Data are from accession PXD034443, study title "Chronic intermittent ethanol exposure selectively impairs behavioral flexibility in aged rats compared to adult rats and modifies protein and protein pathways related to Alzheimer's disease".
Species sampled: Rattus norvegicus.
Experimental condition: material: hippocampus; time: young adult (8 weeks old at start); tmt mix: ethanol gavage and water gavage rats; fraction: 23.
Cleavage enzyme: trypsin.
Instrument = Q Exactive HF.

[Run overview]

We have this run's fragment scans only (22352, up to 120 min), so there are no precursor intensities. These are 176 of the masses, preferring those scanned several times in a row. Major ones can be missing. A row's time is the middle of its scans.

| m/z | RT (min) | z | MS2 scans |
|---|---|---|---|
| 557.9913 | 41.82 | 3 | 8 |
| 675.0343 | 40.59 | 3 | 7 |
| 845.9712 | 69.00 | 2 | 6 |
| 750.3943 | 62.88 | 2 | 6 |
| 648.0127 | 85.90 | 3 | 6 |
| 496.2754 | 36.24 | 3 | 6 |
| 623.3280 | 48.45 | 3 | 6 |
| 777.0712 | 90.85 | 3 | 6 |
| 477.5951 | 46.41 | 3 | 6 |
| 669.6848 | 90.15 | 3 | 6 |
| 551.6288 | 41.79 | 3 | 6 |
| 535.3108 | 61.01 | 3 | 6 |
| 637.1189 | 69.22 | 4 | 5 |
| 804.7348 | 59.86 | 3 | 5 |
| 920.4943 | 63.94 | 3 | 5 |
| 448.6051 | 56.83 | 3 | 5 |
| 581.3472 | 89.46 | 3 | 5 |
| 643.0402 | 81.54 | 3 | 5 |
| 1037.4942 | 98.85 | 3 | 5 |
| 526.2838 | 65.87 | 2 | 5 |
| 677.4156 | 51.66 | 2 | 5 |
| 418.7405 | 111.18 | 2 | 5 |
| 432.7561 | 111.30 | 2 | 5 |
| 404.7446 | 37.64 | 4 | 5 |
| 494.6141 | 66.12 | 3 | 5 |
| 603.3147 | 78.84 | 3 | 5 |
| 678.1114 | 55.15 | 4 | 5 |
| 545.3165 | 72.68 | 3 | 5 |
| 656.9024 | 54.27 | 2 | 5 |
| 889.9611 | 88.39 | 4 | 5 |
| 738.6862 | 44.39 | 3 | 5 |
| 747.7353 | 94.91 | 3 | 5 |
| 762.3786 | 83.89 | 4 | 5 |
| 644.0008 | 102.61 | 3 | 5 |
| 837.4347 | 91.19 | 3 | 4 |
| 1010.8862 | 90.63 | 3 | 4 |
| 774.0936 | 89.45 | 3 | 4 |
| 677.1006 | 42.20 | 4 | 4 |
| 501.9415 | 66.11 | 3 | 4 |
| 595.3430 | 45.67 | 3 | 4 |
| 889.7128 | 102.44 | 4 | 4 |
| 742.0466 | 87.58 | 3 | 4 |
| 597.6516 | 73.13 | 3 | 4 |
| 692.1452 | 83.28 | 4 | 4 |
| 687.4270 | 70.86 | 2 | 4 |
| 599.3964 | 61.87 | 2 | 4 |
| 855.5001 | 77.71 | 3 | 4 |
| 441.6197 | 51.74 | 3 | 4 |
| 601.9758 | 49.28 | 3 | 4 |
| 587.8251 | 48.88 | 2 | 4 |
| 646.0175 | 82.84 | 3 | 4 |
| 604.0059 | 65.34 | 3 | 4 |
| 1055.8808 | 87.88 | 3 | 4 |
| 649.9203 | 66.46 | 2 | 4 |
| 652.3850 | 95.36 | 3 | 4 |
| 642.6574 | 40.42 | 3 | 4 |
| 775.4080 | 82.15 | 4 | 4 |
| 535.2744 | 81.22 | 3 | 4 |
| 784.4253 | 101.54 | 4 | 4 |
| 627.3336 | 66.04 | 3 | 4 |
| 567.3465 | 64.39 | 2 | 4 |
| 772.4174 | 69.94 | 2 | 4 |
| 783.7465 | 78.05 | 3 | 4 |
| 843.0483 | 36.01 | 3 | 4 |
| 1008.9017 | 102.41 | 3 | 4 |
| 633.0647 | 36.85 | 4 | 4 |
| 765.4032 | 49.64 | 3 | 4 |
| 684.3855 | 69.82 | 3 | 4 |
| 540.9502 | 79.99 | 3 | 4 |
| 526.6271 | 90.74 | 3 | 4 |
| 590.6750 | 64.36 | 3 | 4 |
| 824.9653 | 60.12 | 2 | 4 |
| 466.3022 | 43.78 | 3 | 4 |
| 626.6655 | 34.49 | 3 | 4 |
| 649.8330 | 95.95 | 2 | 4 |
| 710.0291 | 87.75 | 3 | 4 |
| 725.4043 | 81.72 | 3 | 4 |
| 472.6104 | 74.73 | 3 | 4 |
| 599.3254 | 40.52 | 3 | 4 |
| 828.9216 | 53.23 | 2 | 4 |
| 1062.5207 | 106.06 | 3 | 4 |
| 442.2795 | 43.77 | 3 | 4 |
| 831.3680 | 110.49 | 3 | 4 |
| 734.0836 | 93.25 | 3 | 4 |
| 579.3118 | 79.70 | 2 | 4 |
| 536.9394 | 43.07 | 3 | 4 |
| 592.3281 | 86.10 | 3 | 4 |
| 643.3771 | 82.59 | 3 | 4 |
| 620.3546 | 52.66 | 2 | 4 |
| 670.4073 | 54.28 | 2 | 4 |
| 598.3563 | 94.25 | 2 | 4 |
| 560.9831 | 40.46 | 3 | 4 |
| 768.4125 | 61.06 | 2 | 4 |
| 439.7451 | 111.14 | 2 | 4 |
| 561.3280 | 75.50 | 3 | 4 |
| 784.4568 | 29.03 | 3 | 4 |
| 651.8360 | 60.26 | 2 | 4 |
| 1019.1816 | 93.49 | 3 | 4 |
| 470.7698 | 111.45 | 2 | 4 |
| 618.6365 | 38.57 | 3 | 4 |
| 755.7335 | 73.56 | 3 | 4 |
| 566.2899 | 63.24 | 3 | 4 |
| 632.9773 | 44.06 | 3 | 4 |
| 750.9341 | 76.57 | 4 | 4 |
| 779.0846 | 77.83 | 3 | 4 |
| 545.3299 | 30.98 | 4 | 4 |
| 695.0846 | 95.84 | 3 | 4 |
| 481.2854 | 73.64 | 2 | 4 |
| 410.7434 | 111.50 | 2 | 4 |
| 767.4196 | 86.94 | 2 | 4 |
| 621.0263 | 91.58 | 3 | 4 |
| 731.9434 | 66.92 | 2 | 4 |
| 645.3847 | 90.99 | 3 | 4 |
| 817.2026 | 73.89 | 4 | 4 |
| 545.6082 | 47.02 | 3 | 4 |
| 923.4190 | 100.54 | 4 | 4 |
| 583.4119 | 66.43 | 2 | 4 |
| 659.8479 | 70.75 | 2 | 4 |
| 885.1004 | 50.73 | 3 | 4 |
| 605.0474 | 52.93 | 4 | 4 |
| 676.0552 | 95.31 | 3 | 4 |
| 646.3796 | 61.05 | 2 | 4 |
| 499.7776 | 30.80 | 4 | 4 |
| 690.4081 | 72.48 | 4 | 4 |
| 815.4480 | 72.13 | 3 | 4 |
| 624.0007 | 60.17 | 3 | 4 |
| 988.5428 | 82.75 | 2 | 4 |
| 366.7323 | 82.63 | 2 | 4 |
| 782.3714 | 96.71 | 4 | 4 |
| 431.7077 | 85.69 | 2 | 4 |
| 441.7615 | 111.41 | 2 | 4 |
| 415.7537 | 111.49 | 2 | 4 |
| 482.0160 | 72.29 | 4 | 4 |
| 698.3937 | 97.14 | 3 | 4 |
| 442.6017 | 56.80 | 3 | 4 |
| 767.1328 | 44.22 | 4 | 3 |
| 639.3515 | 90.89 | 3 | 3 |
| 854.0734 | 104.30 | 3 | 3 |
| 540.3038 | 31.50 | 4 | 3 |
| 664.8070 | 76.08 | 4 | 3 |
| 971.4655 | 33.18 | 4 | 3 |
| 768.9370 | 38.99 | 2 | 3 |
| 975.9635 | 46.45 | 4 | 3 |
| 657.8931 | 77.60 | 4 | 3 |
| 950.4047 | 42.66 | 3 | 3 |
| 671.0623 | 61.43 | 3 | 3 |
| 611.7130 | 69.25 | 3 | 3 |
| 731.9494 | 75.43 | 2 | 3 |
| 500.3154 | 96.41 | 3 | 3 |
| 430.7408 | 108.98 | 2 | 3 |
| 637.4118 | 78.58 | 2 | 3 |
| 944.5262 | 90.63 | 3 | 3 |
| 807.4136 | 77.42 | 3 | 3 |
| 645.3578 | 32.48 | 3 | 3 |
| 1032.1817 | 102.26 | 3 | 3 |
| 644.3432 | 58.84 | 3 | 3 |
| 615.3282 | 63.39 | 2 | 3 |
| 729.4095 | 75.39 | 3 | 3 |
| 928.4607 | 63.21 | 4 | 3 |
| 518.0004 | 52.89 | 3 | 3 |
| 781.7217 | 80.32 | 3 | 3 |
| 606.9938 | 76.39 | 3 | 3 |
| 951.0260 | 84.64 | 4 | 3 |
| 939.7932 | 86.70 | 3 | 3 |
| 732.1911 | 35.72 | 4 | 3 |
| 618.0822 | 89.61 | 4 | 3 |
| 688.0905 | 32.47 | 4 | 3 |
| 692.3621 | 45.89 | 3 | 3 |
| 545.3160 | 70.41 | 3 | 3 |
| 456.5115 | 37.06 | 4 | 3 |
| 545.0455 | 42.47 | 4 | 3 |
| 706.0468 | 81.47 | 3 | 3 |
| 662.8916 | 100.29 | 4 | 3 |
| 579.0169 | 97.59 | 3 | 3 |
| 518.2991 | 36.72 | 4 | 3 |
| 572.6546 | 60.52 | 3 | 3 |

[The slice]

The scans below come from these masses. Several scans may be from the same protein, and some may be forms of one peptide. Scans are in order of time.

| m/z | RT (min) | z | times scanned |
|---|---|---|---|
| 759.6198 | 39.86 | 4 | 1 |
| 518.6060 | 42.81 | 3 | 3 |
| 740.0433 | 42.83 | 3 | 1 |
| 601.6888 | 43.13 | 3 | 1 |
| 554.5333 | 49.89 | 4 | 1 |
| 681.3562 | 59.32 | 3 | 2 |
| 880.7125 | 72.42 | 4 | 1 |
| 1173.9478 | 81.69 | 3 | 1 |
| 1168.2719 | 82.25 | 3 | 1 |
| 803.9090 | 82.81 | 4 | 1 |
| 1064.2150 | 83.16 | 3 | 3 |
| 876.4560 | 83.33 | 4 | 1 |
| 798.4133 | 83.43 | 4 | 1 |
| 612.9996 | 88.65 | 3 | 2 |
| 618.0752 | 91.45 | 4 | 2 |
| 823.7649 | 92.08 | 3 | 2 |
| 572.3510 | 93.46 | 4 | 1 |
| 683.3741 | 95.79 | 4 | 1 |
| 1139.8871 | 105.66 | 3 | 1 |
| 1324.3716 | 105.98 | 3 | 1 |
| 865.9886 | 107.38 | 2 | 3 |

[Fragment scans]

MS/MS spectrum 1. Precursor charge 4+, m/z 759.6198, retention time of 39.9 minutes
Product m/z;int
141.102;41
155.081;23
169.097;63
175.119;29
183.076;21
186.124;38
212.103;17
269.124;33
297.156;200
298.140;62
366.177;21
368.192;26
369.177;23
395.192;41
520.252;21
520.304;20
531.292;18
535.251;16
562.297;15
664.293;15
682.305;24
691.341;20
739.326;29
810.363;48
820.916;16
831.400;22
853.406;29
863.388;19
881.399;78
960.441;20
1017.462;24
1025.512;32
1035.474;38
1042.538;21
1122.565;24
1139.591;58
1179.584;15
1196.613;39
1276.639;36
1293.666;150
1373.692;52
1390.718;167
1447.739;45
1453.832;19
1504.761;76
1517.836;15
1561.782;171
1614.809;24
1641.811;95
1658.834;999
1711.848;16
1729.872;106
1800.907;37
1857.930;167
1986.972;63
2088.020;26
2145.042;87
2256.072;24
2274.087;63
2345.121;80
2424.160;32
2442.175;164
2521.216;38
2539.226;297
Labelled peaks: y_1 = 175.119, y_9 = 1042.538, y_10 = 1139.591, y_11 = 1196.613, y_12 = 1293.666, y_13 = 1390.718, y_14 = 1447.739, y_15 = 1504.761, y_16 = 1561.782, y_17 = 1658.834, y_18 = 1729.872, y_19 = 1800.907, y_20 = 1857.930, y_21 = 1986.972, y_22 = 2088.020, y_23 = 2145.042, y_24 = 2274.087, y_25 = 2345.121, y_26 = 2442.175, y_27 = 2539.226, b_3 = 298.140, b_4 = 369.177, b_7 = 691.341, y_7-NH3 = 831.400, y_9-NH3 = 1025.512, y_10-NH3 = 1122.565, y_11-NH3 = 1179.584, y_12-NH3 = 1276.639, y_13-NH3 = 1373.692, y_17-NH3 = 1641.811, y_17-H2O++ = 820.916, y_18-H2O = 1711.848, y_24-H2O = 2256.072, y_26-H2O = 2424.160, y_27-H2O = 2521.216, b_2-H2O = 183.076, int(AP-CO) = 141.102, int(PG) = 155.081, int(AP) = 169.097, int(PN) = 212.103, int(PGGG) = 269.124, int(PAQ) = 297.156, int(PGGGP) = 366.177, int(APAQ) = 368.192, int(PPAE) = 395.192, int(PAQPPA) = 562.297
Leading candidate: [+42.0106]-SAPAQPPAEGTEGAAPGGGPPGPPPNTTSNRR
Conf.: 0.99
Next best: none found

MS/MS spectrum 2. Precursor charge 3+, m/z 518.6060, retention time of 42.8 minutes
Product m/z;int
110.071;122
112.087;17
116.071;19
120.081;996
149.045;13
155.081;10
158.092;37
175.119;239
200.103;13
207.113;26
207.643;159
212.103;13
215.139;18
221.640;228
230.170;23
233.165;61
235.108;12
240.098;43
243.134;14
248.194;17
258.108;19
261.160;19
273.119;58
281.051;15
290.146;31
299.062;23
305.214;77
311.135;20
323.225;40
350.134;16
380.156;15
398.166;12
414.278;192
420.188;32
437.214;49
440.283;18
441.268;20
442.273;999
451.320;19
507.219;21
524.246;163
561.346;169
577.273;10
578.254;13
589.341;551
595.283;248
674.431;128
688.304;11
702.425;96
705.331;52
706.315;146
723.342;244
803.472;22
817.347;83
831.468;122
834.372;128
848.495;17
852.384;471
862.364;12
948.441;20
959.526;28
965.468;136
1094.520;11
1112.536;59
Labelled peaks: y_1 = 175.119, y_2 = 290.146, y_3 = 437.214, y_4 = 524.246, y_5 = 595.283, y_6 = 723.342, y_7 = 852.384, y_8 = 965.468, y_9 = 1112.536, b_1 = 442.273, b_1++ = 221.640, b_2 = 589.341, b_3 = 702.425, b_4 = 831.468, b_5 = 959.526, y_1-NH3 = 158.092, y_2-NH3 = 273.119, y_3-NH3 = 420.188, y_4-NH3 = 507.219, y_5-H2O = 577.273, y_5-NH3 = 578.254, y_6-H2O = 705.331, y_6-NH3 = 706.315, y_7-H2O = 834.372, y_8-NH3 = 948.441, y_9-H2O = 1094.520, a_1 = 414.278, a_2 = 561.346, a_3 = 674.431, a_4 = 803.472, int(QA) = 200.103, int(SF-CO) = 207.113, int(IE-CO) = 215.139, int(FI-CO) = 233.165, int(SF) = 235.108, int(EQ-H2O) = 240.098, int(IE) = 243.134, int(EQ) = 258.108, int(FI) = 261.160, int(SFD) = 350.134, Imm-H = 110.071, Imm-R-NH3 = 112.087, Imm-F = 120.081, intact tag = 305.214
Leading candidate: [+304.2071]-HFIEQASFDR
Conf.: 0.99
Next best: none found

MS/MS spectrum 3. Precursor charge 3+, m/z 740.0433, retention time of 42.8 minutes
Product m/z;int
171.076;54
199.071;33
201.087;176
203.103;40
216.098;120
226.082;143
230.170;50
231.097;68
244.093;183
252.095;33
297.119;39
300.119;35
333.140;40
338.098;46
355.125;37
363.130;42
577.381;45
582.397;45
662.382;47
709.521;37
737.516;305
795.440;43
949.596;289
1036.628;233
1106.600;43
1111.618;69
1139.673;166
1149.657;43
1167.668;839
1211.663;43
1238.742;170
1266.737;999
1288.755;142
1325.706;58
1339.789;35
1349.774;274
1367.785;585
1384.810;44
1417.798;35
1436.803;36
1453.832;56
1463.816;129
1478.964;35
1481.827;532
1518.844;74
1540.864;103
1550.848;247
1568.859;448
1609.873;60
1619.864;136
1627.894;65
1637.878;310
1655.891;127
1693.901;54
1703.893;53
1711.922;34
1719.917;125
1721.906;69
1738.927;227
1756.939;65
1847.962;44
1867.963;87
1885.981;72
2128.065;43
Labelled peaks: y_3 = 333.140, b_1 = 737.516, b_3 = 949.596, b_4 = 1036.628, b_5 = 1167.668, b_6 = 1266.737, b_7 = 1367.785, b_8 = 1481.827, b_9 = 1568.859, b_10 = 1655.891, b_11 = 1756.939, b_12 = 1885.981, y_2-H2O = 201.087, b_5-H2O = 1149.657, b_7-H2O = 1349.774, b_8-H2O = 1463.816, b_9-H2O = 1550.848, b_10-H2O = 1637.878, b_11-H2O = 1738.927, b_12-H2O = 1867.963, a_1 = 709.521, a_5 = 1139.673, a_6 = 1238.742, a_7 = 1339.789, a_8 = 1453.832, a_9 = 1540.864, a_10 = 1627.894, int(TE-CO) = 203.103, int(TN) = 216.098, int(EN-H2O) = 226.082, int(TE) = 231.097, int(EN) = 244.093, int(PDS) = 300.119
Leading candidate: [+304.2071]-K[+304.2071]PDSMVTNSSTENEA
Conf.: 0.99
Next best: none found

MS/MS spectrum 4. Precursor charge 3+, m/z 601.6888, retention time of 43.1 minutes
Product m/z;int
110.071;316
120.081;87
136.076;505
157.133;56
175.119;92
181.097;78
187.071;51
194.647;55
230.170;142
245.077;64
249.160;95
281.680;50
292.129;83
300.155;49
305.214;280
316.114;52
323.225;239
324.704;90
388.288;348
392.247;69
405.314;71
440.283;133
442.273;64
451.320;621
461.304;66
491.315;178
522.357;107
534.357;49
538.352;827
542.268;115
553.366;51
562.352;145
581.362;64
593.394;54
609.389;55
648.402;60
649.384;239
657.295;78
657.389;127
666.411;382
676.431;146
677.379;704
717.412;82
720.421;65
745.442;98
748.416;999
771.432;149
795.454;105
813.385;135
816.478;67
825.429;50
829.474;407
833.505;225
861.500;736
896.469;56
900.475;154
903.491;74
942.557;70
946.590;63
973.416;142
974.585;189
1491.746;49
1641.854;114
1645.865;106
Labelled peaks: y_1 = 451.320, y_2 = 538.352, y_3 = 666.411, y_4 = 829.474, y_5 = 942.557, b_2 = 562.352, b_2++ = 281.680, b_3 = 677.379, b_4 = 748.416, b_5 = 861.500, b_6 = 974.585, y_3-H2O = 648.402, y_3-H2O++ = 324.704, a_1 = 405.314, a_2 = 534.357, a_3 = 649.384, a_4 = 720.421, a_5 = 833.505, a_6 = 946.590, int(DA) = 187.071, int(ED) = 245.077, int(YQ) = 292.129, int(DAL) = 300.155, int(EDA) = 316.114, Imm-Y = 136.076, intact tag = 305.214
Leading candidate: K[+304.2071]EDALLYQSK[+304.2071]
Conf.: 0.98
Next best: none found

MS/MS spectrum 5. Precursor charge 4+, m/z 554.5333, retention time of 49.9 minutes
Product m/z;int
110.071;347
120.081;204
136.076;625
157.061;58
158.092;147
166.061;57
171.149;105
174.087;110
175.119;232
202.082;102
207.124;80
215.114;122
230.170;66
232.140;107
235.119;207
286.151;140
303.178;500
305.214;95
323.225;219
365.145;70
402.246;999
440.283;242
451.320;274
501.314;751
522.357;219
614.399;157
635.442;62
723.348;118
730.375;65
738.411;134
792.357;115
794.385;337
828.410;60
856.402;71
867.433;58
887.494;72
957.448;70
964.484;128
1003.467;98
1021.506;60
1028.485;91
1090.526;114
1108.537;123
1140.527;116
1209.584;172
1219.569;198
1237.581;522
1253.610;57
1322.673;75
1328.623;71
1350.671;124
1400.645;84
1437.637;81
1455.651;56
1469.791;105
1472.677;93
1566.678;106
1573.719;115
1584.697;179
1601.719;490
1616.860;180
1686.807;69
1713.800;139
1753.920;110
Labelled peaks: y_1 = 175.119, y_2 = 232.140, y_3 = 303.178, y_4 = 402.246, y_5 = 501.314, y_6 = 614.399, y_9 = 887.494, b_8 = 1328.623, b_10 = 1472.677, b_11 = 1601.719, y_1-NH3 = 158.092, y_2-NH3 = 215.114, y_3-NH3 = 286.151, b_10-NH3 = 1455.651, b_11-NH3 = 1584.697, b_11-H2O++ = 792.357, a_11 = 1573.719, int(PH-CO) = 207.124, int(PH) = 235.119, Imm-H = 110.071, Imm-F = 120.081, Imm-Y = 136.076, intact tag = 305.214
Leading candidate: [+304.2071]-NSYPHFYDGSEIVVAGR
Conf.: 0.99
Next best: none found

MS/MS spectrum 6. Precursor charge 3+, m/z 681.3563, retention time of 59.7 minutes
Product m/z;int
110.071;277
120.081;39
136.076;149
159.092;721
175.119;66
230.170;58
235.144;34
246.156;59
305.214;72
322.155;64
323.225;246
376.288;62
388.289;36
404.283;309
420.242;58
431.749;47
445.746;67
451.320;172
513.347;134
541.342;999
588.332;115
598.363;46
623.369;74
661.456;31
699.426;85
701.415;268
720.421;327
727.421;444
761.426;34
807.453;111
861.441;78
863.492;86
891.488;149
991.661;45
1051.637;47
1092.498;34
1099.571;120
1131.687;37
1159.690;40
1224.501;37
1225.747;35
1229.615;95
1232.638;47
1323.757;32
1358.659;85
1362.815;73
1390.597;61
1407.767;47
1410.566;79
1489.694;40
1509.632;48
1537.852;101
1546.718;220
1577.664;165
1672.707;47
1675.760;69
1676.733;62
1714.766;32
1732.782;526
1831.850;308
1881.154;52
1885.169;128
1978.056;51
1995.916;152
Labelled peaks: y_1 = 451.320, y_3 = 623.369, y_4 = 720.421, y_5 = 807.453, b_1 = 420.242, b_3 = 588.332, b_4 = 701.415, b_5 = 861.441, intact tag = 305.214
Leading candidate: [+304.2071]-DPALC[+57.0215]C[+57.0215]TLSPGDK[+304.2071]
Conf.: 0.90
Next best: none found

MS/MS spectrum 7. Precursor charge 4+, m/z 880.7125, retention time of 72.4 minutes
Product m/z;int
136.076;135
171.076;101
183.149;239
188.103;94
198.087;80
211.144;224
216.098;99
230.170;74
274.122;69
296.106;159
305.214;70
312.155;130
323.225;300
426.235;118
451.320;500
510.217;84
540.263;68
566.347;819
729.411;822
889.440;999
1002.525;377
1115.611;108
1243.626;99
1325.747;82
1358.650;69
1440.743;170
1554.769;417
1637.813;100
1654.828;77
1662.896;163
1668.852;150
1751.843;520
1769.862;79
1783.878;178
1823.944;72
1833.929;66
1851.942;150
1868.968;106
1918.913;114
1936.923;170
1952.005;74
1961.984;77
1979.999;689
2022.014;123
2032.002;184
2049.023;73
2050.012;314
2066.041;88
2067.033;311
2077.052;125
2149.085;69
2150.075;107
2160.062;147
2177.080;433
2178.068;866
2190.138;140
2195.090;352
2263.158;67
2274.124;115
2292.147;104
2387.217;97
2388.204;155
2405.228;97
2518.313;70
Labelled peaks: y_1 = 451.320, y_2 = 566.347, y_3 = 729.411, y_4 = 889.440, y_5 = 1002.525, y_6 = 1115.611, y_8 = 1325.747, b_13 = 1654.828, b_14 = 1769.862, b_17 = 2067.033, b_18 = 2195.090, b_19 = 2292.147, b_20 = 2405.228, b_21 = 2518.313, b_13-NH3 = 1637.813, b_14-H2O = 1751.843, b_16-NH3 = 1936.923, b_17-H2O = 2049.023, b_17-NH3 = 2050.012, b_18-H2O = 2177.080, b_18-NH3 = 2178.068, b_19-H2O = 2274.124, b_20-H2O = 2387.217, b_20-NH3 = 2388.204, int(PL-CO) = 183.149, int(PL) = 211.144, int(IC[+57.0215]) = 274.122, int(PVD) = 312.155, int(PSLQ) = 426.235, int(PVDID) = 540.263, Imm-Y = 136.076, intact tag = 305.214
Leading candidate: [+304.2071]-QSPVDIDTGTAQHDPSLQPLLIC[+57.0215]YDK[+304.2071]
Conf.: 0.90
Next best: none found

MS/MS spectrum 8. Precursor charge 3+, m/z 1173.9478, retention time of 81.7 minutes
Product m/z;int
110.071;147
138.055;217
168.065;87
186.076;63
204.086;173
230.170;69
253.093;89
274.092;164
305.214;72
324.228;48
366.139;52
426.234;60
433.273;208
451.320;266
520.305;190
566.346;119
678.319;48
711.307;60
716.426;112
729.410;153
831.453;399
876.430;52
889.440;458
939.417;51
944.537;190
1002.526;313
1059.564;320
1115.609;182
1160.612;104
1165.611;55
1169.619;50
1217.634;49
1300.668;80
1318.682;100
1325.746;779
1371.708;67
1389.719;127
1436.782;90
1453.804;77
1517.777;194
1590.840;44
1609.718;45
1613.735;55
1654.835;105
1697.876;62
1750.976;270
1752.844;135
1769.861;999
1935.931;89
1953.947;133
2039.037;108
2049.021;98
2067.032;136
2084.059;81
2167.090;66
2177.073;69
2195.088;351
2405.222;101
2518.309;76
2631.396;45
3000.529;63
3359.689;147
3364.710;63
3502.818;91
The same neutral mass as scan 7, at another charge, but 9 min later. Recurring here: scan 7's b_21, y_1, y_2, y_3, y_4, y_5, y_6 and y_8.
Labelled peaks: y_1 = 451.320, y_2 = 566.346, y_3 = 729.410, y_4 = 889.440, y_5 = 1002.526, y_6 = 1115.609, y_8 = 1325.746, y_9 = 1453.804, y_12 = 1750.976, y_24 = 3000.529, b_1 = 433.273, b_2 = 520.305, b_4 = 716.426, b_5 = 831.453, b_6 = 944.537, b_7 = 1059.564, b_8 = 1160.612, b_9 = 1217.634, b_10 = 1318.682, b_11 = 1389.719, b_12 = 1517.777, b_13 = 1654.835, b_14 = 1769.861, b_16 = 1953.947, b_17 = 2067.032, b_18 = 2195.088, b_20 = 2405.222, b_21 = 2518.309, b_22 = 2631.396, y_9-NH3 = 1436.782, b_10-H2O = 1300.668, b_11-H2O = 1371.708, b_14-NH3 = 1752.844, b_14-H2O++ = 876.430, b_16-H2O = 1935.931, b_17-H2O = 2049.021, b_18-H2O = 2177.073, a_17 = 2039.037, a_18 = 2167.090, int(HD) = 253.093, int(PLL) = 324.228, int(PSLQ) = 426.234, Imm-H = 110.071, intact tag = 305.214
Leading candidate: [+304.2071]-QSPVDIDTGTAQHDPSLQPLLIC[+57.0215]YDK[+304.2071]
Conf.: 0.99
Next best: none found

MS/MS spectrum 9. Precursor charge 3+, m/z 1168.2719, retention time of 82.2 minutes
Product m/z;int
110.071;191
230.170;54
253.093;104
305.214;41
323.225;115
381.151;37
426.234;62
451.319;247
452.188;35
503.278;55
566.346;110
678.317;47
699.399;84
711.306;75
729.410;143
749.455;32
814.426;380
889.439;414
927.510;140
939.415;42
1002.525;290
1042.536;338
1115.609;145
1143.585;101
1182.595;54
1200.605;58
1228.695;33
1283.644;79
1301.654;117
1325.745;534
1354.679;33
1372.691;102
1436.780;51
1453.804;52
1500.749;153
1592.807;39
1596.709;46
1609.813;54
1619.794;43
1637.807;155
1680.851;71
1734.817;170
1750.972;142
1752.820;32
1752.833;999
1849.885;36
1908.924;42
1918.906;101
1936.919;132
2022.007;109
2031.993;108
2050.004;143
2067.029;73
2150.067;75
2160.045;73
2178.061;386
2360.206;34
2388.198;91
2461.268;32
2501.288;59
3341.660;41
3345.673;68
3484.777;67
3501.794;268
Against scan 7, the neutral mass is about 17.03 Da lighter. The peaks in common include that scan's y_1, y_2, y_3, y_4, y_5, y_6 and y_8. Shifted by that mass: that scan's b_13 to 1637.807, b_14 to 1752.833, b_17 to 2050.004, b_18 to 2178.061, b_20 to 2388.198.
Labelled peaks: y_1 = 451.319, y_2 = 566.346, y_3 = 729.410, y_4 = 889.439, y_5 = 1002.525, y_6 = 1115.609, y_7 = 1228.695, y_8 = 1325.745, y_9 = 1453.804, y_12 = 1750.972, y_18 = 2360.206, y_19 = 2461.268, b_2 = 503.278, b_4 = 699.399, b_5 = 814.426, b_6 = 927.510, b_7 = 1042.536, b_8 = 1143.585, b_9 = 1200.605, b_10 = 1301.654, b_11 = 1372.691, b_12 = 1500.749, b_13 = 1637.807, b_14 = 1752.833, b_15 = 1849.885, b_16 = 1936.919, b_17 = 2050.004, b_18 = 2178.061, b_20 = 2388.198, b_21 = 2501.288, y_9-NH3 = 1436.780, b_9-H2O = 1182.595, b_10-H2O = 1283.644, b_11-H2O = 1354.679, b_13-H2O = 1619.794, b_14-H2O = 1734.817, b_16-H2O = 1918.906, b_17-H2O = 2031.993, b_18-H2O = 2160.045, a_13 = 1609.813, a_16 = 1908.924, a_17 = 2022.007, a_18 = 2150.067, int(HD) = 253.093, int(QHD) = 381.151, int(PSLQ) = 426.234, int(AQHD) = 452.188, Imm-H = 110.071, intact tag = 305.214
Leading candidate: [+304.2071]-Q[-17.0265]SPVDIDTGTAQHDPSLQPLLIC[+57.0215]YDK[+304.2071]
Conf.: 0.70
Next best: something unlisted - 0.30

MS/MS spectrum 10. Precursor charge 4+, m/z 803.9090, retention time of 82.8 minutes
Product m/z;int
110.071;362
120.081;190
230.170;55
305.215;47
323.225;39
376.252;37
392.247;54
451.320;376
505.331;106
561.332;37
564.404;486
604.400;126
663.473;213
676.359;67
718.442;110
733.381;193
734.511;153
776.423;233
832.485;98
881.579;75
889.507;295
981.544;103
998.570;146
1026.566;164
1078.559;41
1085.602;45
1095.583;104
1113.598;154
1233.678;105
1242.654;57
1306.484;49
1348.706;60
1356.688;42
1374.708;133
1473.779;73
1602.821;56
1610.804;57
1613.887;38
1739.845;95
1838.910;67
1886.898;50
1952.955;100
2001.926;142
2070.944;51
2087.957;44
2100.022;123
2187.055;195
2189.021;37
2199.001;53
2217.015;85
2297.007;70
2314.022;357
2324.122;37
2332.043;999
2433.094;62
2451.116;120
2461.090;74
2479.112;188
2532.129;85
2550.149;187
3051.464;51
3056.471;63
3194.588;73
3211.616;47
Labelled peaks: y_1 = 451.320, y_2 = 564.404, y_3 = 663.473, y_4 = 734.511, y_5 = 881.579, y_9 = 1348.706, y_11 = 1610.804, y_12 = 1739.845, y_13 = 1838.910, y_14 = 1952.955, y_15 = 2100.022, y_16 = 2187.055, y_17 = 2324.122, b_1 = 392.247, b_2 = 505.331, b_3 = 604.400, b_4 = 718.442, b_5 = 832.485, b_6 = 889.507, b_7 = 1026.566, b_8 = 1113.598, b_10 = 1374.708, b_11 = 1473.779, b_12 = 1602.821, b_15 = 2001.926, b_17 = 2217.015, b_18 = 2332.043, b_19 = 2479.112, b_20 = 2550.149, b_8-H2O = 1095.583, b_9-H2O = 1242.654, b_10-H2O = 1356.688, b_16-H2O = 2070.944, b_17-H2O = 2199.001, b_18-H2O = 2314.022, b_19-H2O = 2461.090, b_20-H2O = 2532.129, a_7 = 998.570, a_8 = 1085.602, a_17 = 2189.021, a_19 = 2451.116, Imm-H = 110.071, Imm-F = 120.081, intact tag = 305.215
Leading candidate: [+304.2071]-SIVNNGHSFNVEFDDSQDFAVLK[+304.2071] + a sodium ion in place of a proton (+21.982 Da) (site open)
Conf.: 0.90
Next best: none found

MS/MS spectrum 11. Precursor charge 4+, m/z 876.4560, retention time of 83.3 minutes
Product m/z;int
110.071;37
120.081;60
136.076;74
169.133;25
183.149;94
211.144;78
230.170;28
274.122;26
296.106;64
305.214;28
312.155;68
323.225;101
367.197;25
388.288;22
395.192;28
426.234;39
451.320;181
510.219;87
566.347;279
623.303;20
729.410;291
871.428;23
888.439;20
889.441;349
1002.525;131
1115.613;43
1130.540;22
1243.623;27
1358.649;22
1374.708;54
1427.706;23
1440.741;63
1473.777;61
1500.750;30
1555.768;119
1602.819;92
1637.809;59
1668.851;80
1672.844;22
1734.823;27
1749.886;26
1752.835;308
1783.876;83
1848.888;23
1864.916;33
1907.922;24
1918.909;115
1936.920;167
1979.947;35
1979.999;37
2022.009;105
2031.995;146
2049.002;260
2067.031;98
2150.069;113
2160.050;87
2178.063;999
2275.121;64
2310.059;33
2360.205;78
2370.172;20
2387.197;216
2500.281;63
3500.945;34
Labelled peaks: y_1 = 451.320, y_2 = 566.347, y_3 = 729.410, y_4 = 889.441, y_5 = 1002.525, y_6 = 1115.613, b_12 = 1500.750, b_13 = 1637.809, b_14 = 1752.835, b_16 = 1936.920, b_18 = 2178.063, b_19 = 2275.121, y_4-H2O = 871.428, b_14-H2O = 1734.823, b_16-H2O = 1918.909, b_17-H2O = 2031.995, b_18-H2O = 2160.050, b_20-H2O = 2370.172, a_18 = 2150.069, int(PL-CO) = 183.149, int(PL) = 211.144, int(IC[+57.0215]) = 274.122, int(PVD) = 312.155, int(PSLQ) = 426.234, Imm-H = 110.071, Imm-Y = 136.076, intact tag = 305.214
Leading candidate: [+304.2071]-QSPVDIDTGTAQ[-17.0265]HDPSLQPLLIC[+57.0215]YDK[+304.2071]
Conf.: 0.35
Next best: [+304.2071]-Q[-17.0265]SPVDIDTGTAQHDPSLQPLLIC[+57.0215]YDK[+304.2071] - 0.30; something unlisted - 0.35
Too few site-determining ions to place the modification firmly.

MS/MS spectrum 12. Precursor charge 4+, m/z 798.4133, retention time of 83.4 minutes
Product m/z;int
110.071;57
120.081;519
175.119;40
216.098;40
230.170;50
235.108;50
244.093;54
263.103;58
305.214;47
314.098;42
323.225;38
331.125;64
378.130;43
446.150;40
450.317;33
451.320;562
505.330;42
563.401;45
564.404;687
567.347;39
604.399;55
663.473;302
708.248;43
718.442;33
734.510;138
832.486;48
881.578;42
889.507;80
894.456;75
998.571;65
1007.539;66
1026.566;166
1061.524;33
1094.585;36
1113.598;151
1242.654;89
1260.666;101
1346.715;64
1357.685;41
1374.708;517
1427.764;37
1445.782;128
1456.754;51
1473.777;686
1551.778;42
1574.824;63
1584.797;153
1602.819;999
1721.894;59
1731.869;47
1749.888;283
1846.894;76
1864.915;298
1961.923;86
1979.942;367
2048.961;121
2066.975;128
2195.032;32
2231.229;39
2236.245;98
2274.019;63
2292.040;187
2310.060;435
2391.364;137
Against scan 10, this peptide measures about 21.98 Da lighter. Recurring here: scan 10's b_10, b_11, b_12, y_1, y_2, y_3, y_4 and y_5. Shifted by that mass: that scan's b_15 to 1979.942, b_17 to 2195.032, b_18 to 2310.060.
Labelled peaks: y_1 = 451.320, y_2 = 564.404, y_3 = 663.473, y_4 = 734.510, y_5 = 881.578, b_2 = 505.330, b_3 = 604.399, b_4 = 718.442, b_5 = 832.486, b_6 = 889.507, b_7 = 1026.566, b_8 = 1113.598, b_9 = 1260.666, b_10 = 1374.708, b_11 = 1473.777, b_12 = 1602.819, b_13 = 1749.888, b_14 = 1864.915, b_15 = 1979.942, b_16 = 2066.975, b_17 = 2195.032, b_18 = 2310.060, b_9-H2O = 1242.654, b_10-NH3 = 1357.685, b_11-NH3 = 1456.754, b_12-H2O = 1584.797, b_13-H2O = 1731.869, b_14-H2O = 1846.894, b_15-H2O = 1961.923, b_16-H2O = 2048.961, b_18-H2O = 2292.040, a_7 = 998.571, a_10 = 1346.715, a_11 = 1445.782, a_12 = 1574.824, a_13 = 1721.894, int(SQ) = 216.098, int(SF) = 235.108, int(QD) = 244.093, int(FD) = 263.103, int(DSQ) = 331.125, int(FDD) = 378.130, int(DDSQ) = 446.150, Imm-H = 110.071, Imm-F = 120.081, intact tag = 305.214
Leading candidate: [+304.2071]-SIVNNGHSFNVEFDDSQDFAVLK[+304.2071]
Conf.: 0.99
Next best: none found

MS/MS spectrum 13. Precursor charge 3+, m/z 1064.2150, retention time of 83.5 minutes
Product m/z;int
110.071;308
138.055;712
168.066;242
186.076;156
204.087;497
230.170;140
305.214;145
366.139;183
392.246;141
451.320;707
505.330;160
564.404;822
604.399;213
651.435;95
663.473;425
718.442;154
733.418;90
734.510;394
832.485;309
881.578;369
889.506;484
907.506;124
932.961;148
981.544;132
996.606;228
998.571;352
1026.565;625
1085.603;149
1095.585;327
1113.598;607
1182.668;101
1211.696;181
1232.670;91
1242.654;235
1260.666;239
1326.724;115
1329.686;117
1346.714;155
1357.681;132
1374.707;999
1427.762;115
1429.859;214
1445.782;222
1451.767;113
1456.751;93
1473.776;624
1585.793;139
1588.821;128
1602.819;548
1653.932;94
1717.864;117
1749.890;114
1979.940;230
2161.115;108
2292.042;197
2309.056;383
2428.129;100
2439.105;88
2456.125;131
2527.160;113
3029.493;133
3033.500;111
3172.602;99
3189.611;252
The same neutral mass as scan 12, in a different charge state and at about the same time. Shared peaks include scan 12's b_12, b_13, b_15, y_1, y_2, y_3, y_4 and y_5.
Labelled peaks: y_1 = 451.320, y_2 = 564.404, y_3 = 663.473, y_4 = 734.510, y_5 = 881.578, y_6 = 996.606, y_8 = 1211.696, y_9 = 1326.724, y_11 = 1588.821, y_12 = 1717.864, b_1 = 392.246, b_2 = 505.330, b_3 = 604.399, b_4 = 718.442, b_5 = 832.485, b_6 = 889.506, b_7 = 1026.565, b_8 = 1113.598, b_9 = 1260.666, b_10 = 1374.707, b_11 = 1473.776, b_12 = 1602.819, b_13 = 1749.890, b_14++ = 932.961, b_15 = 1979.940, b_8-H2O = 1095.585, b_9-H2O = 1242.654, b_10-NH3 = 1357.681, b_11-NH3 = 1456.751, b_12-NH3 = 1585.793, b_18-H2O = 2292.042, b_19-H2O = 2439.105, a_7 = 998.571, a_8 = 1085.603, a_9 = 1232.670, a_10 = 1346.714, a_11 = 1445.782, Imm-H = 110.071, intact tag = 305.214
Leading candidate: [+304.2071]-SIVNNGHSFNVEFDDSQDFAVLK[+304.2071]
Conf.: 0.99
Next best: none found

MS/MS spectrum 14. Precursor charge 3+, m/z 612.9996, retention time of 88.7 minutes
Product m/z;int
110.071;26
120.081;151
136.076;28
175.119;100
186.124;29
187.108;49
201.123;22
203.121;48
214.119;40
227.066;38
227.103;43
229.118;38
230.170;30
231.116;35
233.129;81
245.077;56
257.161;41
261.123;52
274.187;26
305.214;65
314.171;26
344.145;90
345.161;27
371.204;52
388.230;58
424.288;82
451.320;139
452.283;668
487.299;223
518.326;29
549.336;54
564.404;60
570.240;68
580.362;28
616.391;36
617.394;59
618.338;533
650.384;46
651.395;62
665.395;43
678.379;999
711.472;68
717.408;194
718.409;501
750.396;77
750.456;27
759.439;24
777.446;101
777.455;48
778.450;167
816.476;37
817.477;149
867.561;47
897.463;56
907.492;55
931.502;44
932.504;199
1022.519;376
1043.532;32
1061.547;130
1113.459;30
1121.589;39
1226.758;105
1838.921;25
Labelled peaks: y_1 = 175.119, y_2 = 274.187, y_3 = 388.230, y_4 = 487.299, y_5 = 618.338, y_6 = 717.408, y_7 = 816.476, y_8 = 931.502, b_1 = 452.283, b_2 = 549.336, b_3 = 678.379, b_4 = 777.446, y_2-NH3 = 257.161, y_3-NH3 = 371.204, b_4-H2O = 759.439, a_1 = 424.288, a_3 = 650.384, int(VN-CO) = 186.124, int(EV-CO) = 201.123, int(VM-CO) = 203.121, int(VN) = 214.119, int(ED-H2O) = 227.066, int(PE) = 227.103, int(EV) = 229.118, int(VM) = 231.116, int(ED) = 245.077, int(DVV) = 314.171, int(VED) = 344.145, int(MVN) = 345.161, int(PEVED) = 570.240, Imm-F = 120.081, intact tag = 305.214
Leading candidate: [+304.2071]-FPEVEDVVMVNVR
Conf.: 0.99
Next best: none found

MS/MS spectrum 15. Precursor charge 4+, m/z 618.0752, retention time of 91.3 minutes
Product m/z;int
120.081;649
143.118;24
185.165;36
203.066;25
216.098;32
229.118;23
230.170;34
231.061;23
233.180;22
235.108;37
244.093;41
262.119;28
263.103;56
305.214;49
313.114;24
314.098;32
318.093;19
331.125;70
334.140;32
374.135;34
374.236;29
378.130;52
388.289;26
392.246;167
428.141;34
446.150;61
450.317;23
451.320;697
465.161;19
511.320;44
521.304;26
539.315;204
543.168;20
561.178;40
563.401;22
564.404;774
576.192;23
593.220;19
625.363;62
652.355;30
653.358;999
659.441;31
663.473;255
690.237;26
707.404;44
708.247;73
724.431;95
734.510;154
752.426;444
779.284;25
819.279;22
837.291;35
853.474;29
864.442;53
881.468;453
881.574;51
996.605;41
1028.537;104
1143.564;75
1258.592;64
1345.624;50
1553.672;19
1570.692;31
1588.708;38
Compared with scan 13, this peptide measures about 721.35 Da lighter. Recurring here: that scan's b_1, y_1, y_2, y_3, y_4, y_5 and y_6. Moved by the same mass: scan 13's b_9 to 539.315 (b_2 here), b_10 to 653.358 (b_3 here), b_11 to 752.426 (b_4 here), b_12 to 881.468 (b_5 here), b_13 to 1028.537 (b_6 here).
Labelled peaks: y_1 = 451.320, y_2 = 564.404, y_3 = 663.473, y_4 = 734.510, y_5 = 881.574, y_6 = 996.605, b_1 = 392.246, b_2 = 539.315, b_3 = 653.358, b_4 = 752.426, b_5 = 881.468, b_6 = 1028.537, b_7 = 1143.564, b_8 = 1258.592, b_9 = 1345.624, b_11 = 1588.708, b_2-H2O = 521.304, b_5-NH3 = 864.442, b_11-H2O = 1570.692, a_2 = 511.320, a_3 = 625.363, a_4 = 724.431, a_5 = 853.474, int(DS) = 203.066, int(SQ) = 216.098, int(VE) = 229.118, int(DD) = 231.061, int(FD-CO) = 235.108, int(QD) = 244.093, int(FN) = 262.119, int(FD) = 263.103, int(DSQ-H2O) = 313.114, int(DDS) = 318.093, int(DSQ) = 331.125, int(DFA) = 334.140, int(FDD) = 378.130, int(DDSQ) = 446.150, int(FDDS) = 465.161, Imm-F = 120.081, intact tag = 305.214
Leading candidate: [+304.2071]-SFNVEFDDSQDFAVLK[+304.2071]
Conf.: 0.99
Next best: none found

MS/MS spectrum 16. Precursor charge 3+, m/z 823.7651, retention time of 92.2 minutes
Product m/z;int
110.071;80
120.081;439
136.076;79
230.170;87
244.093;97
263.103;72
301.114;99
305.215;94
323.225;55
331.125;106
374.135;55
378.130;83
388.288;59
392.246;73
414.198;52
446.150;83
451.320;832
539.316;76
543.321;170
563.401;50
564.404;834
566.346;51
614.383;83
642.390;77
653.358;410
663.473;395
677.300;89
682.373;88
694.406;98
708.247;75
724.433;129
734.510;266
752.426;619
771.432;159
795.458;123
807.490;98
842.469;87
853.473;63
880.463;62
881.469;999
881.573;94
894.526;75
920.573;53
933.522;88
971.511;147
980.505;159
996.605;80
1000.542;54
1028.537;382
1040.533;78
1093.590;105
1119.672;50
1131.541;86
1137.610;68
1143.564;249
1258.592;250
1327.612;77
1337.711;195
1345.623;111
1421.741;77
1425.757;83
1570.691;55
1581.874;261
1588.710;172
The same neutral mass as scan 15, in a different charge state. Recurring here: that scan's b_9, b_11, y_1, y_2, y_3, y_4, y_5 and y_6.
Labelled peaks: y_1 = 451.320, y_2 = 564.404, y_3 = 663.473, y_4 = 734.510, y_5 = 881.573, y_6 = 996.605, b_1 = 392.246, b_2 = 539.316, b_3 = 653.358, b_4 = 752.426, b_5 = 881.469, b_6 = 1028.537, b_7 = 1143.564, b_8 = 1258.592, b_9 = 1345.623, b_11 = 1588.710, b_9-H2O = 1327.612, b_11-H2O = 1570.691, a_4 = 724.433, a_5 = 853.473, a_6 = 1000.542, int(QD) = 244.093, int(FD) = 263.103, int(DSQ) = 331.125, int(FDD) = 378.130, int(DDSQ) = 446.150, Imm-F = 120.081, intact tag = 305.215
Leading candidate: [+304.2071]-SFNVEFDDSQDFAVLK[+304.2071]
Conf.: 0.99
Next best: none found

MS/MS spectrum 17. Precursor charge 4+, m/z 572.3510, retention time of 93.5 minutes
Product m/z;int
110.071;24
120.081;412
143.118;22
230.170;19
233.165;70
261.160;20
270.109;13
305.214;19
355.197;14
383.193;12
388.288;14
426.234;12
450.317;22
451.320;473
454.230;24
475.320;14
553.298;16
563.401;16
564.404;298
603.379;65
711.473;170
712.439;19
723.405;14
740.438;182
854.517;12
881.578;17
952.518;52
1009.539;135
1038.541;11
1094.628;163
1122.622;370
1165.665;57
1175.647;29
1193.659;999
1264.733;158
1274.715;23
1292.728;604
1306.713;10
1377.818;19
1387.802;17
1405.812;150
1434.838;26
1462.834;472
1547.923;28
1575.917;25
Labelled peaks: y_1 = 451.320, y_2 = 564.404, y_3 = 711.473, y_5 = 881.578, b_2 = 475.320, b_3 = 603.379, b_4 = 740.438, b_6 = 952.518, b_7 = 1009.539, b_8 = 1122.622, b_9 = 1193.659, b_10 = 1292.728, b_11 = 1405.812, b_12 = 1462.834, b_13 = 1575.917, b_4-NH3 = 723.405, b_8-NH3++ = 553.298, b_9-H2O = 1175.647, b_10-H2O = 1274.715, b_11-H2O = 1387.802, a_4 = 712.439, a_8 = 1094.628, a_9 = 1165.665, a_10 = 1264.733, a_11 = 1377.818, a_12 = 1434.838, a_13 = 1547.923, int(IF-CO) = 233.165, int(IF) = 261.160, int(PDG) = 270.109, int(PDGL) = 383.193, int(PDGLA) = 454.230, Imm-H = 110.071, Imm-F = 120.081, intact tag = 305.214
Leading candidate: [+304.2071]-AVQHPDGLAVLGIFLK[+304.2071]
Conf.: 0.99
Next best: none found

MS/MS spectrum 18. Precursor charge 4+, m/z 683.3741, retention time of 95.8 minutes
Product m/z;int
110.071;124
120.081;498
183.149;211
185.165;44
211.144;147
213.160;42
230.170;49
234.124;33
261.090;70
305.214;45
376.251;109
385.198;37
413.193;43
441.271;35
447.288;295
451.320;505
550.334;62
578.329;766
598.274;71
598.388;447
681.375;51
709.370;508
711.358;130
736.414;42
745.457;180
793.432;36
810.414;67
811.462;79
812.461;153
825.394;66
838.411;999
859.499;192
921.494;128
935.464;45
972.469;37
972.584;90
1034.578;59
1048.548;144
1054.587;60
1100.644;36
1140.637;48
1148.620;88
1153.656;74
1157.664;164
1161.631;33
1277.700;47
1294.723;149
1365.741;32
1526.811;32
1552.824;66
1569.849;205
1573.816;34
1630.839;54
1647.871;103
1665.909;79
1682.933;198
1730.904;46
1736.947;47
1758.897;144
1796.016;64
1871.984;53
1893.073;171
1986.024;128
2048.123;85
Labelled peaks: y_1 = 451.320, y_2 = 598.388, y_3 = 745.457, y_4 = 859.499, y_5 = 972.584, y_6 = 1100.644, y_7 = 1157.664, y_8 = 1294.723, y_11 = 1569.849, y_12 = 1682.933, y_13 = 1796.016, y_14 = 1893.073, b_1 = 376.251, b_2 = 447.288, b_3 = 578.329, b_4 = 709.370, b_5 = 838.411, b_6 = 935.464, b_7 = 1048.548, b_8 = 1161.631, b_12 = 1573.816, b_13 = 1630.839, b_14 = 1758.897, b_15 = 1871.984, b_16 = 1986.024, y_7-NH3 = 1140.637, y_8-NH3 = 1277.700, y_11-NH3 = 1552.824, y_12-NH3 = 1665.909, a_3 = 550.334, a_4 = 681.375, a_5 = 810.414, a_14 = 1730.904, precursor++ = 1365.741, int(PL-CO) = 183.149, int(PL) = 211.144, int(ME) = 261.090, int(GFAH) = 413.193, Imm-H = 110.071, Imm-F = 120.081, intact tag = 305.214
Leading candidate: [+304.2071]-AAMMEPLIGFAHGQINFFK[+304.2071]
Conf.: 0.99
Next best: none found

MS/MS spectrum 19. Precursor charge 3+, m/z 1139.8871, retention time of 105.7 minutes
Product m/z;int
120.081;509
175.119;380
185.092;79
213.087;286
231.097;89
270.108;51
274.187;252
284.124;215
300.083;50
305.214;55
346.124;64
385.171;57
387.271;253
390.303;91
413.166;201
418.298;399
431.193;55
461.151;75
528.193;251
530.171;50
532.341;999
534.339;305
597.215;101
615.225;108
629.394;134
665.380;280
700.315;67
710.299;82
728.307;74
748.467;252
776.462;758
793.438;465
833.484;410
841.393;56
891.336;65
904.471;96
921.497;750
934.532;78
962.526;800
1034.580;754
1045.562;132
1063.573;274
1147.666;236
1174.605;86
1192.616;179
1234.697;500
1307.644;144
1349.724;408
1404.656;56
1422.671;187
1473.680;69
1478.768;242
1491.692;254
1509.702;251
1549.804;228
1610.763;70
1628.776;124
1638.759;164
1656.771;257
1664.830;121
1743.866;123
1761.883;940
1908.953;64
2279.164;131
Labelled peaks: y_1 = 175.119, y_2 = 274.187, y_3 = 387.271, y_4 = 534.339, y_5 = 665.380, y_6 = 793.438, y_7 = 921.497, y_8 = 1034.580, y_9 = 1147.666, y_10 = 1234.697, y_11 = 1349.724, y_12 = 1478.768, y_13 = 1549.804, y_14 = 1664.830, y_15 = 1761.883, y_16 = 1908.953, b_1 = 418.298, b_2 = 532.341, b_3 = 629.394, b_4 = 776.462, b_5 = 833.484, b_6 = 962.526, b_7 = 1063.573, b_8 = 1192.616, b_9 = 1307.644, b_10 = 1422.671, b_11 = 1509.702, b_12 = 1656.771, y_7-NH3 = 904.471, y_15-H2O = 1743.866, b_7-H2O = 1045.562, b_8-H2O = 1174.605, b_10-H2O = 1404.656, b_11-H2O = 1491.692, b_12-H2O = 1638.759, a_1 = 390.303, a_4 = 748.467, a_6 = 934.532, a_12 = 1628.776, int(PD-CO) = 185.092, int(PD) = 213.087, int(ET) = 231.097, int(PDA) = 284.124, int(TED) = 346.124, int(PDAE) = 413.166, int(PFGE) = 431.193, int(TEDD) = 461.151, int(PDAED) = 528.193, int(PDAEDS) = 615.225, Imm-F = 120.081, intact tag = 305.214
Leading candidate: [+304.2071]-INPFGETEDDSFPDAEDSLLQQMFIVR
Conf.: 0.99
Next best: none found

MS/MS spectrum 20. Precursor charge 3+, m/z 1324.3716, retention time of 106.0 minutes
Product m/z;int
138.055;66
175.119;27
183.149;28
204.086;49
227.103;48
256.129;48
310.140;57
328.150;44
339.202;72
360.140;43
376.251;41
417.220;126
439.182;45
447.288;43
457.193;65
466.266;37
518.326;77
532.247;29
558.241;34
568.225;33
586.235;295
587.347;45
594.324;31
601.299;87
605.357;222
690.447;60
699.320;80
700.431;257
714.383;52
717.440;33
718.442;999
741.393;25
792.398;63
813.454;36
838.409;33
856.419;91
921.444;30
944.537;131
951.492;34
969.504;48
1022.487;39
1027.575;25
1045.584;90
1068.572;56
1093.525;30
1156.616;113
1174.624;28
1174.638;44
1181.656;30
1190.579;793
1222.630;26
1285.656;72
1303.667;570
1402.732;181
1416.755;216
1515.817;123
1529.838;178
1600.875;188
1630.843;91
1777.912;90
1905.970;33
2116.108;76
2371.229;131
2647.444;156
Labelled peaks: y_1 = 175.119, y_3 = 417.220, y_4 = 532.247, y_6 = 792.398, y_7 = 921.444, y_8 = 1022.487, y_9 = 1093.525, y_10 = 1190.579, y_12 = 1402.732, y_13 = 1515.817, y_14 = 1630.843, y_15 = 1777.912, y_16 = 1905.970, y_18 = 2116.108, y_21 = 2371.229, b_1 = 376.251, b_2 = 447.288, b_3 = 518.326, b_4 = 605.357, b_5 = 718.442, b_7 = 944.537, b_8 = 1045.584, b_9 = 1174.624, b_10 = 1303.667, b_11 = 1416.755, b_12 = 1529.838, b_13 = 1600.875, b_4-H2O = 587.347, b_5-H2O = 700.431, b_8-H2O = 1027.575, b_9-H2O = 1156.616, b_10-H2O = 1285.656, a_5 = 690.447, int(PE) = 227.103, int(PGT) = 256.129, int(PET-H2O) = 310.140, int(PET) = 328.150, int(PIQ) = 339.202, int(ETE) = 360.140, int(PETE) = 457.193, int(PGTPI) = 466.266, int(PETEE) = 586.235, int(PGTPIQ) = 594.324, int(PIQFD) = 601.299, int(PETEEL) = 699.320, int(PIQFDI) = 714.383
Leading candidate: [+304.2071]-AAASIPETEELIAPGTPIQFDIVLPATEFLDQNR
Conf.: 0.99
Next best: none found

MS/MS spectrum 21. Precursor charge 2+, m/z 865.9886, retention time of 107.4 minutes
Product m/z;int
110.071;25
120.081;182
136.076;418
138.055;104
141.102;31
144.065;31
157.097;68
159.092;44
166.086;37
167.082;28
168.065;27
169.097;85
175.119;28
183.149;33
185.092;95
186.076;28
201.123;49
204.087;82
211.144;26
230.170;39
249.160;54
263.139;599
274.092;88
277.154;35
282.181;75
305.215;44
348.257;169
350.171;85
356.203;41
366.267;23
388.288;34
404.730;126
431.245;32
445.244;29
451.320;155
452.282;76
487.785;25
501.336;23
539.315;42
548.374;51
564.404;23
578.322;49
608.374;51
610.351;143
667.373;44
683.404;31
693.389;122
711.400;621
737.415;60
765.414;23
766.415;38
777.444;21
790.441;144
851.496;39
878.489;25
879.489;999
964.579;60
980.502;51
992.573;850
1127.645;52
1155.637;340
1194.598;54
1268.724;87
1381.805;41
Labelled peaks: y_1 = 166.086, y_2 = 263.139, y_3 = 350.171, b_1 = 452.282, b_2 = 539.315, b_3 = 610.351, b_4 = 711.400, b_6 = 879.489, b_7 = 992.573, b_8 = 1155.637, b_9 = 1268.724, b_10 = 1381.805, y_4-H2O = 445.244, b_4-H2O = 693.389, b_5-H2O = 790.441, a_4 = 683.404, a_6 = 851.496, a_7 = 964.579, a_8 = 1127.645, int(PA-CO) = 141.102, int(SP-CO) = 157.097, int(SP-H2O) = 167.082, int(PA) = 169.097, int(SP) = 185.092, int(LS) = 201.123, int(LY-CO) = 249.160, int(LY) = 277.154, int(PAL) = 282.181, Imm-F = 120.081, Imm-Y = 136.076, intact tag = 305.215
Leading candidate: [+304.2071]-FSATPALYLLSPF
Conf.: 0.50
Next best: [+304.2071]-FSATPALYILSPF - 0.50
The I/L forms fit the peaks equally well.

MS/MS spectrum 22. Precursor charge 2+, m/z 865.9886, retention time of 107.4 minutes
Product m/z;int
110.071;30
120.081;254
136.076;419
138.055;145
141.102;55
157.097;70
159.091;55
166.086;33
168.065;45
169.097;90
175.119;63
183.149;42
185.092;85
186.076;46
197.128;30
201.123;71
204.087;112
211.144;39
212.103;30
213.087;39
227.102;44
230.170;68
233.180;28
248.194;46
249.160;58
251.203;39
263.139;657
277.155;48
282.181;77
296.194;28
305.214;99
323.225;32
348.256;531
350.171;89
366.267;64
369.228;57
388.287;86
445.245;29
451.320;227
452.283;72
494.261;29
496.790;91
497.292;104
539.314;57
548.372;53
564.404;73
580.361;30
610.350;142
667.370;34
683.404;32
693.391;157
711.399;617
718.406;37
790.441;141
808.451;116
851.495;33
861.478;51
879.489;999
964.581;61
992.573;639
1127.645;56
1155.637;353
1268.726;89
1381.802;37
Labelled peaks: y_1 = 166.086, y_2 = 263.139, y_3 = 350.171, b_1 = 452.283, b_2 = 539.314, b_3 = 610.350, b_4 = 711.399, b_5 = 808.451, b_6 = 879.489, b_7 = 992.573, b_8 = 1155.637, b_9 = 1268.726, b_10 = 1381.802, y_4-H2O = 445.245, b_4-H2O = 693.391, b_5-H2O = 790.441, b_6-H2O = 861.478, a_4 = 683.404, a_6 = 851.495, a_7 = 964.581, a_8 = 1127.645, int(PA-CO) = 141.102, int(SP-CO) = 157.097, int(PA) = 169.097, int(SP) = 185.092, int(LS) = 201.123, int(LY-CO) = 249.160, int(LY) = 277.155, int(PAL) = 282.181, Imm-F = 120.081, Imm-Y = 136.076, intact tag = 305.214
Leading candidate: [+304.2071]-FSATPALYLLSPF
Conf.: 0.50
Next best: [+304.2071]-FSATPALYILSPF - 0.50
The I/L forms fit the peaks equally well.

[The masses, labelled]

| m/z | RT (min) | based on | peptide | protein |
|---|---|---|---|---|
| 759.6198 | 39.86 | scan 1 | [+42.0106]-SAPAQPPAEGTEGAAPGGGPPGPPPNTTSNRR | Vamp1 |
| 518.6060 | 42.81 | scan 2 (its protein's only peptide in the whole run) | [+304.2071]-HFIEQASFDR | Nwd2 (rests on one peptide) |
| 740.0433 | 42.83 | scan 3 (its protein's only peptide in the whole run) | [+304.2071]-K[+304.2071]PDSMVTNSSTENEA | Dync1li2 (rests on one peptide) |
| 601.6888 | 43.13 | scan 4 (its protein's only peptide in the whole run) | K[+304.2071]EDALLYQSK[+304.2071] | Emd (rests on one peptide) |
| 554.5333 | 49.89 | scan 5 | [+304.2071]-NSYPHFYDGSEIVVAGR | Itih3 |
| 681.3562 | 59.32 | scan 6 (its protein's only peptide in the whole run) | [+304.2071]-DPALC[+57.0215]C[+57.0215]TLSPGDK[+304.2071] | Ecm1 (rests on one peptide) |
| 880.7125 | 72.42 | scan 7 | [+304.2071]-QSPVDIDTGTAQHDPSLQPLLIC[+57.0215]YDK[+304.2071] | Ca2 |
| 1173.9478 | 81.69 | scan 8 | [+304.2071]-QSPVDIDTGTAQHDPSLQPLLIC[+57.0215]YDK[+304.2071] | Ca2 |
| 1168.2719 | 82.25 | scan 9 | [+304.2071]-Q[-17.0265]SPVDIDTGTAQHDPSLQPLLIC[+57.0215]YDK[+304.2071] (uncertain) | Ca2, if the peptide is right |
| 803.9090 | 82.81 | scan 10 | [+304.2071]-SIVNNGHSFNVEFDDSQDFAVLK[+304.2071], carrying a sodium ion in place of a proton (+21.982 Da) at an undetermined site | Ca2 |
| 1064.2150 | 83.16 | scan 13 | [+304.2071]-SIVNNGHSFNVEFDDSQDFAVLK[+304.2071] | Ca2 |
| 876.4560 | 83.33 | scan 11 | [+304.2071]-QSPVDIDTGTAQ[-17.0265]HDPSLQPLLIC[+57.0215]YDK[+304.2071] (only a guess) | Ca2, if the peptide is right |
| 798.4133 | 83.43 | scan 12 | [+304.2071]-SIVNNGHSFNVEFDDSQDFAVLK[+304.2071] | Ca2 |
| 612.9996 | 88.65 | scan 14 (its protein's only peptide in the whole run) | [+304.2071]-FPEVEDVVMVNVR | Eif2s1 (rests on one peptide) |
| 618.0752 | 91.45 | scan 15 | [+304.2071]-SFNVEFDDSQDFAVLK[+304.2071] | Ca2 |
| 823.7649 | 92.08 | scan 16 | [+304.2071]-SFNVEFDDSQDFAVLK[+304.2071] | Ca2 |
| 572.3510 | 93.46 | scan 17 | [+304.2071]-AVQHPDGLAVLGIFLK[+304.2071] | Ca2 |
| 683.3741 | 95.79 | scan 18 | [+304.2071]-AAMMEPLIGFAHGQINFFK[+304.2071] | Appl2 |
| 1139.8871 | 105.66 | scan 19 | [+304.2071]-INPFGETEDDSFPDAEDSLLQQMFIVR | Appl2 |
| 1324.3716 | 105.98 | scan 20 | [+304.2071]-AAASIPETEELIAPGTPIQFDIVLPATEFLDQNR | Appl2 |
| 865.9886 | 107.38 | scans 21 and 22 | [+304.2071]-FSATPALYLLSPF (I or L uncertain) | Scn8a (or a close relative) |

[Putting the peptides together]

- Scans 7, 8, 10, 12, 13, 15, 16 and 17: 4 peptides of Carbonic anhydrase 2 (Ca2, P27139). These scans cover residues 28-53, 58-80 and 133-148 of its 260 residues. Scans 9 and 11 may belong here too.
- Scans 18, 19 and 20: 3 peptides of DCC-interacting protein 13-beta (Appl2, B4F779). These scans cover residues 194-212, 431-464 and 469-495 of its 662 residues.